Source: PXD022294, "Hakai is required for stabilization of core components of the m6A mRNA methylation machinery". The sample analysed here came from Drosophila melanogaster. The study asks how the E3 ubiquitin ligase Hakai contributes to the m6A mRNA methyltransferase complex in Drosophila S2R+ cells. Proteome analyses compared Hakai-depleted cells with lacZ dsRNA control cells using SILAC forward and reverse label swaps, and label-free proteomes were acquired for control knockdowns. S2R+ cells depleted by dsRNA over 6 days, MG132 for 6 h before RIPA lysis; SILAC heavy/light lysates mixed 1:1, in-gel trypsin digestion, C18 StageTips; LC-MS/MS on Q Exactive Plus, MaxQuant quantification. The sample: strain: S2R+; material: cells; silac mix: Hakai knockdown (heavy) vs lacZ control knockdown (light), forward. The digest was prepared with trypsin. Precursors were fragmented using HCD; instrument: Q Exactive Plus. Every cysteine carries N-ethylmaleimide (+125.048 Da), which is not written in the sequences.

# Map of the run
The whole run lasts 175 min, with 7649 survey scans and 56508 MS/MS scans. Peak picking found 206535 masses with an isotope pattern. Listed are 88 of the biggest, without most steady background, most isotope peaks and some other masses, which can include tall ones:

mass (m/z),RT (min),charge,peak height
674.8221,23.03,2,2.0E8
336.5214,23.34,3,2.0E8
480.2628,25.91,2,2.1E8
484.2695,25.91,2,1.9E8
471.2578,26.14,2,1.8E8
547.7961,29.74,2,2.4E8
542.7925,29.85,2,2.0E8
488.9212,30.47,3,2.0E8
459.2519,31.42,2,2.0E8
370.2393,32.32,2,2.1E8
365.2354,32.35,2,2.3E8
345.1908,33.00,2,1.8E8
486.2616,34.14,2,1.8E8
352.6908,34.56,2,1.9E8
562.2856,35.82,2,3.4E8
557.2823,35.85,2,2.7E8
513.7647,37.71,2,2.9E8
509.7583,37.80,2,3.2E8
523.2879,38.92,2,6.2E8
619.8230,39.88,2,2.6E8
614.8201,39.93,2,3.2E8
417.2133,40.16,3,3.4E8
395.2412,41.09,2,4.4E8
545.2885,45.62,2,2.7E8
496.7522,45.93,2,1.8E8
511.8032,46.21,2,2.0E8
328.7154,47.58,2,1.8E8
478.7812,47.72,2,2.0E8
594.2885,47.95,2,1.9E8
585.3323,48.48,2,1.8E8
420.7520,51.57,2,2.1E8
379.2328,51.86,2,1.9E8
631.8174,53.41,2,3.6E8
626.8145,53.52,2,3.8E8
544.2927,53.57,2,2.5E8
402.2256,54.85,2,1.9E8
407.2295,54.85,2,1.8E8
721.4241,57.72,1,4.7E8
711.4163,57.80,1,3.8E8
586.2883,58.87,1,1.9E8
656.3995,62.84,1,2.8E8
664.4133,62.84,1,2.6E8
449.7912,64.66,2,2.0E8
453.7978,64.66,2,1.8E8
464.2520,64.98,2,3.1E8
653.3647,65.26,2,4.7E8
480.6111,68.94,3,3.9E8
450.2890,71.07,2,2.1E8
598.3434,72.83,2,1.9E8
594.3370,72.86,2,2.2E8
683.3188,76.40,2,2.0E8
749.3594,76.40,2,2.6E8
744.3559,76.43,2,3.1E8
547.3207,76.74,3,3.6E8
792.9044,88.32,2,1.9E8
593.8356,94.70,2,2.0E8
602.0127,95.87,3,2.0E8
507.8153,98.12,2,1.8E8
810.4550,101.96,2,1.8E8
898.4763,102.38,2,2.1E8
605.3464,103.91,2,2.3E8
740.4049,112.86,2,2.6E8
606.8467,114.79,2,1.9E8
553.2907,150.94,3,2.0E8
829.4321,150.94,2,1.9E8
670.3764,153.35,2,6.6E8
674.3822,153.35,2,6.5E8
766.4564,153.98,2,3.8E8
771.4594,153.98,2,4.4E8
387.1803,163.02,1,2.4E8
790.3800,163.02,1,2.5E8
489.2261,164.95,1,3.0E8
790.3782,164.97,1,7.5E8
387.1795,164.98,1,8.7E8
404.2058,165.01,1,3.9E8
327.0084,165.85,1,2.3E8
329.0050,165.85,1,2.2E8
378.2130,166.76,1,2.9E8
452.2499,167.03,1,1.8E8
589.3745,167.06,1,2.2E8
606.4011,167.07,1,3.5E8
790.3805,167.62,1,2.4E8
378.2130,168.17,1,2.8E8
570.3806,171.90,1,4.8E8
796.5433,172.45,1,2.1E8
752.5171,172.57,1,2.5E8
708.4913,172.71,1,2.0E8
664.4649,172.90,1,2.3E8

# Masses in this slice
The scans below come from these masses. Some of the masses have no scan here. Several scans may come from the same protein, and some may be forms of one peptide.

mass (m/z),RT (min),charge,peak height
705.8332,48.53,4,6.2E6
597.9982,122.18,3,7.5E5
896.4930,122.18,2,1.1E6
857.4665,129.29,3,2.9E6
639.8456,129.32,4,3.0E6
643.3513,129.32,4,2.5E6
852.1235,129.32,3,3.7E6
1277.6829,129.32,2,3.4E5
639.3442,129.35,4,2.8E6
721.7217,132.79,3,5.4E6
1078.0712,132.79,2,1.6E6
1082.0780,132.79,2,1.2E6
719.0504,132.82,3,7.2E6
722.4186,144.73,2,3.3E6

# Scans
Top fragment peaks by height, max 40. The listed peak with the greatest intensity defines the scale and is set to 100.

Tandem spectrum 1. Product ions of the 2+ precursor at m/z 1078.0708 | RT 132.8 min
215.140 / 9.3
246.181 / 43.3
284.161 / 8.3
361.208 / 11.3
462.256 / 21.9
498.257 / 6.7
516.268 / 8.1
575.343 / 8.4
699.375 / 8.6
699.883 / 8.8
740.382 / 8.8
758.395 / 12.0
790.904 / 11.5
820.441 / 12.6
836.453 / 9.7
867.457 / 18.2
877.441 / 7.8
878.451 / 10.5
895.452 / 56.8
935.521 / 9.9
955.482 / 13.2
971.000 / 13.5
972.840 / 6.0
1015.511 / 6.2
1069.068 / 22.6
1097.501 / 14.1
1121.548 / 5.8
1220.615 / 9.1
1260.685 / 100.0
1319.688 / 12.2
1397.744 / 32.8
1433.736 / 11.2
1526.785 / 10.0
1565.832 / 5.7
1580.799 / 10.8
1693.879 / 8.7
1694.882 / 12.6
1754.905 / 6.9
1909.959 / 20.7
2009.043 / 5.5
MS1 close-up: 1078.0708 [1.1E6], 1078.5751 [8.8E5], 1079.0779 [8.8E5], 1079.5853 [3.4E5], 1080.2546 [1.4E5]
Interpretation: ITSVDLEHPEVVNFITDVK (0.99)
Source protein: Ligatin (eIF2D, Q9GU72)
Peaks accounted for: b_2 at 215.14, y_2 at 246.18, b_3-18 at 284.16, y_3 at 361.21, y_4 at 462.26, b_5-18 at 498.26, b_5 at 516.27, y_5 at 575.34, y_12^2+ at 699.38, y_12^2+ 13C at 699.88, b_7-18 at 740.38, b_7 at 758.40, b_14^2+ at 790.90, y_14^2+ at 820.44, y_7 at 836.45, a_8 at 867.46, b_8-18 at 877.44, b_8 at 895.45, y_8 at 935.52, b_17^2+ at 955.48, y_17^2+ at 971.00, precursor-18^2+ at 1069.07, b_10 at 1121.55, b_11 at 1220.62, y_11 at 1260.69, b_12 at 1319.69, y_12 at 1397.74, b_13 at 1433.74, y_13 at 1526.79, b_14 at 1580.80, b_15 at 1693.88, b_15 13C at 1694.88, y_15 at 1754.91, b_17 at 1909.96, b_18 at 2009.04

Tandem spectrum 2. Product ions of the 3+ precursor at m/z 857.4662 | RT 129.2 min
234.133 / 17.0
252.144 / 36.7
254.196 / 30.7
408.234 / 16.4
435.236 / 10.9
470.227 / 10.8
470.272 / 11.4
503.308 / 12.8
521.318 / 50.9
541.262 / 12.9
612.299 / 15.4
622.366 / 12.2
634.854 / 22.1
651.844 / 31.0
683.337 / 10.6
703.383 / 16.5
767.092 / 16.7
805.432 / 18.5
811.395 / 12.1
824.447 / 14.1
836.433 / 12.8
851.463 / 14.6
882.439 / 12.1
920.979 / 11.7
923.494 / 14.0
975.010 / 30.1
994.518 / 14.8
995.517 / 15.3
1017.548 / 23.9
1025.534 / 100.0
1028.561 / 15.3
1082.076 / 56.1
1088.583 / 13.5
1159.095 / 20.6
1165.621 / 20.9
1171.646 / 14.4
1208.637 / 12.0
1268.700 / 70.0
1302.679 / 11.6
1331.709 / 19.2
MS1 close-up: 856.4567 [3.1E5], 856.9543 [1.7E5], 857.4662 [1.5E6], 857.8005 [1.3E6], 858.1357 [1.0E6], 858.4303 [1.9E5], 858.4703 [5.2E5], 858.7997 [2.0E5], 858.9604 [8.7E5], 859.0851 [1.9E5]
Interpretation: GVDK[Label:13C(6)15N(2)]ITSVDLEHPEVVNFITDVK[Label:13C(6)15N(2)] (0.99)
Source protein: Ligatin (eIF2D, Q9GU72)
Peaks accounted for: internal-DK[Label:13C(6)15N(2)] at 252.14, y_2 at 254.20, b_4 at 408.23, y_4 at 470.27, b_5-18 at 503.31, b_5 at 521.32, b_6 at 622.37, y_11^2+ at 634.85, b_12^2+ at 651.84, y_12^2+ at 703.38, y_20^3+ at 767.09, y_21^3+ at 805.43, y_14^2+ at 824.45, precursor-18^3+ at 851.46, b_17^2+ at 920.98, b_9 at 923.49, y_17^2+ at 975.01, b_18^2+ at 994.52, y_18^2+ at 1025.53, y_19^2+ at 1082.08, b_21^2+ at 1159.10, b_11 at 1165.62, y_10 at 1171.65, b_22^2+ at 1208.64, y_11 at 1268.70, b_12 at 1302.68

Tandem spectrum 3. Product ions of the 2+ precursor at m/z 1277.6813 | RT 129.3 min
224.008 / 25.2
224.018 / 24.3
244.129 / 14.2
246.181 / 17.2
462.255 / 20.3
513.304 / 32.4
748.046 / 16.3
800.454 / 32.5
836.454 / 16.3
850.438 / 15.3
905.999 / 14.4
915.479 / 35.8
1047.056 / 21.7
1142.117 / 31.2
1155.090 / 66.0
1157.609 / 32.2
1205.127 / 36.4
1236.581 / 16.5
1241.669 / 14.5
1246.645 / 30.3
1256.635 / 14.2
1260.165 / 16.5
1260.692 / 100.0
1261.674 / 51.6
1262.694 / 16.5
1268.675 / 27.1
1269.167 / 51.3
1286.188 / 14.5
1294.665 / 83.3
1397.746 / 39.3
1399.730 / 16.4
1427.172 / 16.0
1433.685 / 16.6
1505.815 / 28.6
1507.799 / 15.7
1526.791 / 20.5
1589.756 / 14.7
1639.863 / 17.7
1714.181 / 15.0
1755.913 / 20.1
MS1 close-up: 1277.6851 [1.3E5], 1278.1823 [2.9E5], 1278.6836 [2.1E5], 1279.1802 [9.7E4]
Against scan 1, this peptide measures about 399.22 Da heavier. Recurring here: scan 1's y_2, y_4, y_7, y_11, y_12 and y_13. Moved by the same mass, divided by the ion's charge: scan 1's b_5 to 915.48 (b_9 here), b_7 to 1157.61 (b_11 here), b_8 to 1294.67 (b_12 here), b_17^2+ to 1155.09 (b_21^2+ here).
Interpretation: GVDKITSVDLEHPEVVNFITDVK (0.90)
Source protein: Ligatin (eIF2D, Q9GU72)
Peaks accounted for: a_3 at 244.13, y_2 at 246.18, y_4 at 462.26, b_5 at 513.30, b_8 at 800.45, y_7 at 836.45, b_9 at 915.48, b_19^2+ at 1047.06, y_20^2+ at 1142.12, b_21^2+ at 1155.09, b_11 at 1157.61, y_11 at 1260.69, precursor-18^2+ at 1268.68, precursor-17^2+ at 1269.17, b_12 at 1294.67, y_12 at 1397.75, y_13 at 1526.79, y_14 at 1639.86

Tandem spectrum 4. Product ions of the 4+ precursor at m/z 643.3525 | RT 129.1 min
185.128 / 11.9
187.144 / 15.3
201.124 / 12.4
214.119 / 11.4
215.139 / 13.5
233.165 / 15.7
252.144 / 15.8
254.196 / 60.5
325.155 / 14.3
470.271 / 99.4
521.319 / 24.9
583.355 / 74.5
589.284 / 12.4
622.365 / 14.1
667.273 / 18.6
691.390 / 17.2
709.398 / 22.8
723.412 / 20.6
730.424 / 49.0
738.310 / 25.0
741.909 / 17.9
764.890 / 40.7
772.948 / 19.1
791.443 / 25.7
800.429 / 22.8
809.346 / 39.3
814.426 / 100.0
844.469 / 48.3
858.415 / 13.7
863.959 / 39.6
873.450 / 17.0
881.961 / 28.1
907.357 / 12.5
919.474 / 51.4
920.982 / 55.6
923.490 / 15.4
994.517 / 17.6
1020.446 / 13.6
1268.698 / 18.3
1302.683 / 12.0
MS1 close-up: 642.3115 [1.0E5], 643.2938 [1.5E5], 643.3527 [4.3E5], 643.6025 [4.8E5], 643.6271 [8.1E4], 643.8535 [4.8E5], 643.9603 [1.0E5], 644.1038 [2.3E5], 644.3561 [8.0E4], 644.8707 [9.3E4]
The same neutral mass as scan 2, at another charge and at about the same time. Recurring here: scan 2's b_6, b_9, b_12, b_17^2+, b_18^2+, y_2, y_4 and y_11.
Interpretation: GVDK[Label:13C(6)15N(2)]ITSVDLEHPEVVNFITDVK[Label:13C(6)15N(2)] (0.99)
Source protein: Ligatin (eIF2D, Q9GU72)
Peaks accounted for: internal-IT-28 at 187.14, internal-VN at 214.12, internal-IT at 215.14, internal-DK[Label:13C(6)15N(2)] at 252.14, y_2 at 254.20, y_4 at 470.27, b_5 at 521.32, y_5 at 583.36, b_6 at 622.37, b_7-18 at 691.39, b_7 at 709.40, y_6 at 730.42, b_14^2+ at 764.89, b_8-17 at 791.44, b_15^2+ at 814.43, y_7 at 844.47, b_16^2+ at 863.96, y_15-17^2+ at 873.45, y_15^2+ at 881.96, b_17^2+ at 920.98, b_9 at 923.49, b_18^2+ at 994.52, y_11 at 1268.70, b_12 at 1302.68

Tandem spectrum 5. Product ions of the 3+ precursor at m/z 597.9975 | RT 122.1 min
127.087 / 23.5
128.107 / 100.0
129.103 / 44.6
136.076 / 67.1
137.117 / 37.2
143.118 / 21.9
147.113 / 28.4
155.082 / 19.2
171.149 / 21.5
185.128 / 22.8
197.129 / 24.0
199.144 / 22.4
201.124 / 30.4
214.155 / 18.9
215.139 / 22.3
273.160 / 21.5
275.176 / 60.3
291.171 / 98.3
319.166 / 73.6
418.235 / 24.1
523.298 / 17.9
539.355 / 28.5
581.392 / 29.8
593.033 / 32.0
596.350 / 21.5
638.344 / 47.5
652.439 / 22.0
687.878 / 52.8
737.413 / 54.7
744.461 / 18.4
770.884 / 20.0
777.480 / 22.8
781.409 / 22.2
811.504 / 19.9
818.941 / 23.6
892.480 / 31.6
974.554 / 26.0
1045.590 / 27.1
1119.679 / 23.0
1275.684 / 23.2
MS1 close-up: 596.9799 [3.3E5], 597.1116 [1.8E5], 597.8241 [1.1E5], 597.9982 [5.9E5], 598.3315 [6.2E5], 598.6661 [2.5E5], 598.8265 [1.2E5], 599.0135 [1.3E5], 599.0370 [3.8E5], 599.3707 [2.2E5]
Interpretation: [Acetyl]-LYVVTEATEQIDLKK (0.75); something else (0.25)
Source protein: Ligatin (eIF2D, Q9GU72), if the peptide is right
Peaks accounted for: a_1 at 128.11, y_1-18 at 129.10, Imm-Y at 136.08, y_1 at 147.11, internal-VV-28 at 171.15, internal-VV at 199.14, internal-VT at 201.12, a_2 at 291.17, b_2 at 319.17, b_3 at 418.24, y_9^2+ at 523.30, y_11^2+ at 638.34, y_12^2+ at 687.88, y_13^2+ at 737.41, y_6 at 744.46, y_14^2+ at 818.94, y_8 at 974.55, y_9 at 1045.59, y_11 at 1275.68

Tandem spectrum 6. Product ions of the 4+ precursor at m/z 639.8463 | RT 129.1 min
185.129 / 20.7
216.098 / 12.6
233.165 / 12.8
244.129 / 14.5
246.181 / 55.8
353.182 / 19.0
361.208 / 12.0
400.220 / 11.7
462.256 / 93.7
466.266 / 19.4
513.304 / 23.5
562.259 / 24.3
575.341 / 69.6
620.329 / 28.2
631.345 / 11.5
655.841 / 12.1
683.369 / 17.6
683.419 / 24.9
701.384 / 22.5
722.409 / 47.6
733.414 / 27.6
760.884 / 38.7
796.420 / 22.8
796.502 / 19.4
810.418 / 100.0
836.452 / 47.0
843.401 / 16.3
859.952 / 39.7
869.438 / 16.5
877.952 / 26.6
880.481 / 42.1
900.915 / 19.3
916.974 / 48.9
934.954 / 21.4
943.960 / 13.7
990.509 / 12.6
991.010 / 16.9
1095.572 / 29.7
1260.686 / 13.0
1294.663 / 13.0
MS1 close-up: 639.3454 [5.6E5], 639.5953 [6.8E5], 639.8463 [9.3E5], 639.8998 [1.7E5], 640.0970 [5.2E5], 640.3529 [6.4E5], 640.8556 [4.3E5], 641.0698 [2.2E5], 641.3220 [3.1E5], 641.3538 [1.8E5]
Interpretation: GVDKITSVDLEHPEVVNFITDVK picked at isotope +2 (0.99)
Source protein: Ligatin (eIF2D, Q9GU72)
Peaks accounted for: a_3 at 244.13, y_2 at 246.18, y_3 at 361.21, b_4 at 400.22, y_4 at 462.26, b_5 at 513.30, y_5 at 575.34, b_7-18 at 683.37, b_7 at 701.38, y_6 at 722.41, b_14^2+ at 760.88, b_15^2+ at 810.42, y_7 at 836.45, b_16^2+ at 859.95, y_15-17^2+ at 869.44, y_15^2+ at 877.95, b_17^2+ at 916.97, b_18^2+ at 990.51, b_18^2+ 13C at 991.01, y_11 at 1260.69, b_12 at 1294.66

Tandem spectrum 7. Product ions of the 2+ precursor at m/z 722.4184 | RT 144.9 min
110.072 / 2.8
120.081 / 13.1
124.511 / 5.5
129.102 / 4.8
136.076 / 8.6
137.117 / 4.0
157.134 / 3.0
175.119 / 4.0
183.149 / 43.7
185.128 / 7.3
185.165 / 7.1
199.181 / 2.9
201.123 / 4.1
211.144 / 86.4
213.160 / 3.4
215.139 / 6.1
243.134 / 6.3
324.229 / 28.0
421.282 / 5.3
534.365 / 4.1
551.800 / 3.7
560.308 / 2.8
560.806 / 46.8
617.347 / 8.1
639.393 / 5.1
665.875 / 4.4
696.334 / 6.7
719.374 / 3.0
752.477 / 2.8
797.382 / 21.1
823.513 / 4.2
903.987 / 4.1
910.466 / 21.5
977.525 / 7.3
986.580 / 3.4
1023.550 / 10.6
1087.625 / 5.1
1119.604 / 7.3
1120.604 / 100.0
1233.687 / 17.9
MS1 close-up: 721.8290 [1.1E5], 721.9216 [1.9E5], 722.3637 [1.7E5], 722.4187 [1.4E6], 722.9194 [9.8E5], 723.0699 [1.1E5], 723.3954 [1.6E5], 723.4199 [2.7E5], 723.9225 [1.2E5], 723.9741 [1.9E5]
Interpretation: LPLPLLTSNFYR[Label:13C(6)15N(4)] (0.99)
Source protein: Ligatin (eIF2D, Q9GU72)
Peaks accounted for: Imm-F at 120.08, Imm-Y at 136.08, a_2 at 183.15, y_1 at 185.13, b_2 at 211.14, internal-LT at 215.14, b_3 at 324.23, b_4 at 421.28, b_5 at 534.37, y_9-18^2+ at 551.80, y_9^2+ at 560.81, y_10^2+ at 617.35, y_11^2+ at 665.88, y_5 at 696.33, y_6 at 797.38, y_7 at 910.47, y_8 at 1023.55, y_9 at 1120.60, y_10 at 1233.69

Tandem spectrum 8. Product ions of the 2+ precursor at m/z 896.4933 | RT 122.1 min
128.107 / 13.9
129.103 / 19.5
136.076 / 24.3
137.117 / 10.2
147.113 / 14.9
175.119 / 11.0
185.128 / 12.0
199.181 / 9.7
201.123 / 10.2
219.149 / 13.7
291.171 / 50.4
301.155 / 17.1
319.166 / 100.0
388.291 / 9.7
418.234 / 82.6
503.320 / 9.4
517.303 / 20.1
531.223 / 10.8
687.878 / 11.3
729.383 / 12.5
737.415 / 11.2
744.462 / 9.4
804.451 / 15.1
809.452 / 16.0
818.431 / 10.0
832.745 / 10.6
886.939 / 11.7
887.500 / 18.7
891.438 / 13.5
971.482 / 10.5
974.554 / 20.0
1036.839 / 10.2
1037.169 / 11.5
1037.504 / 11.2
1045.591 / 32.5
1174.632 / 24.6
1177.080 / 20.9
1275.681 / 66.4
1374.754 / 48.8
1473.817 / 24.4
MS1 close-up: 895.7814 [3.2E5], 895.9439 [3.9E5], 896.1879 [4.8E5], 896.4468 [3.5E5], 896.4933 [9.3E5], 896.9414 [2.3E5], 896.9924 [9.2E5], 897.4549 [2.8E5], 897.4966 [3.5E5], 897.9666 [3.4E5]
Interpretation: [Acetyl]-LYVVTEATEQIDLKK (0.85); something else (0.15)
Source protein: Ligatin (eIF2D, Q9GU72)
Peaks accounted for: a_1 at 128.11, y_1-18 at 129.10, Imm-Y at 136.08, y_1 at 147.11, internal-VT at 201.12, a_2 at 291.17, b_2-18 at 301.16, b_2 at 319.17, y_3 at 388.29, b_3 at 418.23, y_4 at 503.32, b_4 at 517.30, y_12^2+ at 687.88, b_6-18 at 729.38, y_13^2+ at 737.42, y_6 at 744.46, b_7 at 818.43, y_8 at 974.55, y_9 at 1045.59, y_10 at 1174.63, y_11 at 1275.68, y_12 at 1374.75, y_13 at 1473.82

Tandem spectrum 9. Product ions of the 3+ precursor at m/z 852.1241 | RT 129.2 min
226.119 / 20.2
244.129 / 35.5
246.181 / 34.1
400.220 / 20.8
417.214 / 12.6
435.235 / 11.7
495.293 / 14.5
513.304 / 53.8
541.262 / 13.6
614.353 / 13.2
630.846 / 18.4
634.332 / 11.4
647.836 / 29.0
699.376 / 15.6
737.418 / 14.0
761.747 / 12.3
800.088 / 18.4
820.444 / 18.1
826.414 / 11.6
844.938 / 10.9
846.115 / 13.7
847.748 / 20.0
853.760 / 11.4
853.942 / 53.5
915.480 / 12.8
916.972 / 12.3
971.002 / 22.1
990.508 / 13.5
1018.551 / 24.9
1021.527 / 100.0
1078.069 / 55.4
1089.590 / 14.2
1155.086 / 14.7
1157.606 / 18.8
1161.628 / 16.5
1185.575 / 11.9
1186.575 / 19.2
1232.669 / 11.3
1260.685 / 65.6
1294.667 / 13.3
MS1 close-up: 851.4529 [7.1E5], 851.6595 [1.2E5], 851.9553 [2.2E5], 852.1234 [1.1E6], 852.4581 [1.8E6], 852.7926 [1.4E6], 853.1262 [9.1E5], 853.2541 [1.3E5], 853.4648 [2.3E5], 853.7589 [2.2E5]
The same neutral mass as scan 3, at another charge and at about the same time. Recurring here: that scan's b_5, b_9, b_11, b_12, b_21^2+, y_2 and y_11.
Interpretation: GVDKITSVDLEHPEVVNFITDVK (0.90)
Source protein: Ligatin (eIF2D, Q9GU72)
Peaks accounted for: a_3 at 244.13, y_2 at 246.18, b_4 at 400.22, b_5-18 at 495.29, b_5 at 513.30, b_6 at 614.35, y_11^2+ at 630.85, b_12^2+ at 647.84, y_12^2+ at 699.38, y_20^3+ at 761.75, y_21^3+ at 800.09, y_14^2+ at 820.44, precursor-18^3+ at 846.12, b_9 at 915.48, b_17^2+ at 916.97, y_17^2+ at 971.00, b_18^2+ at 990.51, y_18^2+ at 1021.53, y_19^2+ at 1078.07, b_21^2+ at 1155.09, b_11 at 1157.61, y_11 at 1260.69, b_12 at 1294.67

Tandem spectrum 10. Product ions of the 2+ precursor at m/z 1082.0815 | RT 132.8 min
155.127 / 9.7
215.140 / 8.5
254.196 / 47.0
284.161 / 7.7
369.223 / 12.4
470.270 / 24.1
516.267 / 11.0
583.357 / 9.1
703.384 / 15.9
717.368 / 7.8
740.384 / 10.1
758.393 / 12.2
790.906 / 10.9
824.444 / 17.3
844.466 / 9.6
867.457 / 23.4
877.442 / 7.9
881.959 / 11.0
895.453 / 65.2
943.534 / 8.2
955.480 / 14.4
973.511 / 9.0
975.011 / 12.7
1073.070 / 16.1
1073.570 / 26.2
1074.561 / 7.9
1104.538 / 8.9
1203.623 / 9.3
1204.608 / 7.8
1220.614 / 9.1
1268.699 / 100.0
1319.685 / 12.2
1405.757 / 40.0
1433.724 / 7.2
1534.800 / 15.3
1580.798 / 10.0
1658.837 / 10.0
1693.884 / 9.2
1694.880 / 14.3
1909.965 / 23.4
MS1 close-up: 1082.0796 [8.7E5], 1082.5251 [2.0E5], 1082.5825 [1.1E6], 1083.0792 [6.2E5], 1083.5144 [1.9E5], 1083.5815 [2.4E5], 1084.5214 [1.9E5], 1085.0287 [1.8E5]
Against scan 1, the neutral mass is about 8.02 Da heavier. Shared peaks include that scan's b_11, b_12, b_13, b_14, b_14^2+, b_15, b_17 and b_17^2+. Shifted by that mass: scan 1's y_2 to 254.20, y_3 to 369.22, y_4 to 470.27, y_5 to 583.36, y_7 to 844.47.
Interpretation: ITSVDLEHPEVVNFITDVK[Label:13C(6)15N(2)] (0.99)
Source protein: Ligatin (eIF2D, Q9GU72)
Peaks accounted for: y_1 at 155.13, b_2 at 215.14, y_2 at 254.20, b_3-18 at 284.16, y_3 at 369.22, y_4 at 470.27, b_5 at 516.27, y_5 at 583.36, y_12^2+ at 703.38, b_13^2+ at 717.37, b_7-18 at 740.38, b_7 at 758.39, b_14^2+ at 790.91, y_14^2+ at 824.44, y_7 at 844.47, a_8 at 867.46, b_8-18 at 877.44, y_15^2+ at 881.96, b_8 at 895.45, y_8 at 943.53, b_17^2+ at 955.48, y_17^2+ at 975.01, precursor-18^2+ at 1073.07, precursor-17^2+ at 1073.57, b_11 at 1220.61, y_11 at 1268.70, b_12 at 1319.69, y_12 at 1405.76, b_13 at 1433.72, y_13 at 1534.80, b_14 at 1580.80, b_15 at 1693.88, b_15 13C at 1694.88, b_17 at 1909.97

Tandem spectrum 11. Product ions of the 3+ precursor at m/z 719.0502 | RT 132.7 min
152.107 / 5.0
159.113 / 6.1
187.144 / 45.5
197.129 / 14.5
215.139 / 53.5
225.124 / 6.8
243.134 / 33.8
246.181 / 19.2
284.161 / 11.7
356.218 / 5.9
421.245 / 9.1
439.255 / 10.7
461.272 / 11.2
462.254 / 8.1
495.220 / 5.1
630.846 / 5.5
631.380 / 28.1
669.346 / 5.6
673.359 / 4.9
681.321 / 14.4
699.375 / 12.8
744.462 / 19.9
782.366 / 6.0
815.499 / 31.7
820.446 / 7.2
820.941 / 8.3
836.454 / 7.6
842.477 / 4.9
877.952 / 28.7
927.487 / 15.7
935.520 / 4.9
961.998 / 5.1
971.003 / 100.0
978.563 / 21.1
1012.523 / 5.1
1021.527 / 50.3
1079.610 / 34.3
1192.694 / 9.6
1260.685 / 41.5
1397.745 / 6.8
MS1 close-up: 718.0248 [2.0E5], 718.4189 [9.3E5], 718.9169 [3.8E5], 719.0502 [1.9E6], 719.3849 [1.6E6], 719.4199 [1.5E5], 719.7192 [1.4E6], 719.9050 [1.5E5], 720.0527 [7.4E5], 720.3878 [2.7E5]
The same neutral mass as scan 1, at another charge and at about the same time. Recurring here: that scan's y_4, y_7, y_8, y_11, y_12, y_12^2+, y_14^2+ and y_17^2+.
Interpretation: ITSVDLEHPEVVNFITDVK (0.99)
Source protein: Ligatin (eIF2D, Q9GU72)
Peaks accounted for: a_2 at 187.14, b_2-18 at 197.13, b_2 at 215.14, y_2 at 246.18, b_3-18 at 284.16, y_4 at 462.25, internal-DLEH at 495.22, y_11^2+ at 630.85, y_12^2+ at 699.38, y_14^2+ at 820.45, y_14^2+ 13C at 820.94, y_7 at 836.45, y_15^2+ at 877.95, y_16^2+ at 927.49, y_8 at 935.52, y_17-18^2+ at 962.00, y_17^2+ at 971.00, y_18-18^2+ at 1012.52, y_18^2+ at 1021.53, y_11 at 1260.69, y_12 at 1397.75
Probable second peptide in the scan: ELITYALGIGASVK, charge 2, m/z 717.92; its peaks: b_2 at 243.13, b_3 at 356.22, y_5 at 461.27, y_7 at 631.38, y_8 at 744.46, y_9 at 815.50, y_10 at 978.56, y_11 at 1079.61, y_12 at 1192.69

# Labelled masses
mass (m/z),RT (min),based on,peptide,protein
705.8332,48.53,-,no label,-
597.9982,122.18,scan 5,[Acetyl]-LYVVTEATEQIDLKK (uncertain),"eIF2D, if the peptide is right"
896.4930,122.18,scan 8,[Acetyl]-LYVVTEATEQIDLKK,eIF2D
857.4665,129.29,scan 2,GVDK[Label:13C(6)15N(2)]ITSVDLEHPEVVNFITDVK[Label:13C(6)15N(2)],eIF2D
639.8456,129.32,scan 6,GVDKITSVDLEHPEVVNFITDVK picked at isotope +2,eIF2D
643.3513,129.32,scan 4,GVDK[Label:13C(6)15N(2)]ITSVDLEHPEVVNFITDVK[Label:13C(6)15N(2)],eIF2D
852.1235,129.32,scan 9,GVDKITSVDLEHPEVVNFITDVK,eIF2D
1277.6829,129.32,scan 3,GVDKITSVDLEHPEVVNFITDVK,eIF2D
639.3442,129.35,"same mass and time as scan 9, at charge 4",GVDKITSVDLEHPEVVNFITDVK,eIF2D
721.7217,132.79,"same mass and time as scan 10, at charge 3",ITSVDLEHPEVVNFITDVK[Label:13C(6)15N(2)],eIF2D
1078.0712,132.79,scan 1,ITSVDLEHPEVVNFITDVK,eIF2D
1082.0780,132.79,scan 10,ITSVDLEHPEVVNFITDVK[Label:13C(6)15N(2)],eIF2D
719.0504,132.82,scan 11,ITSVDLEHPEVVNFITDVK,eIF2D
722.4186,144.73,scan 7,LPLPLLTSNFYR[Label:13C(6)15N(4)],eIF2D

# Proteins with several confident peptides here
- Scans 1, 2, 3, 4, 6, 7, 8, 9, 10 and 11: 4 peptides of Ligatin (eIF2D, Q9GU72). These scans cover residues 279-305 and 332-354 of its 563 residues. Scan 5 may belong here too.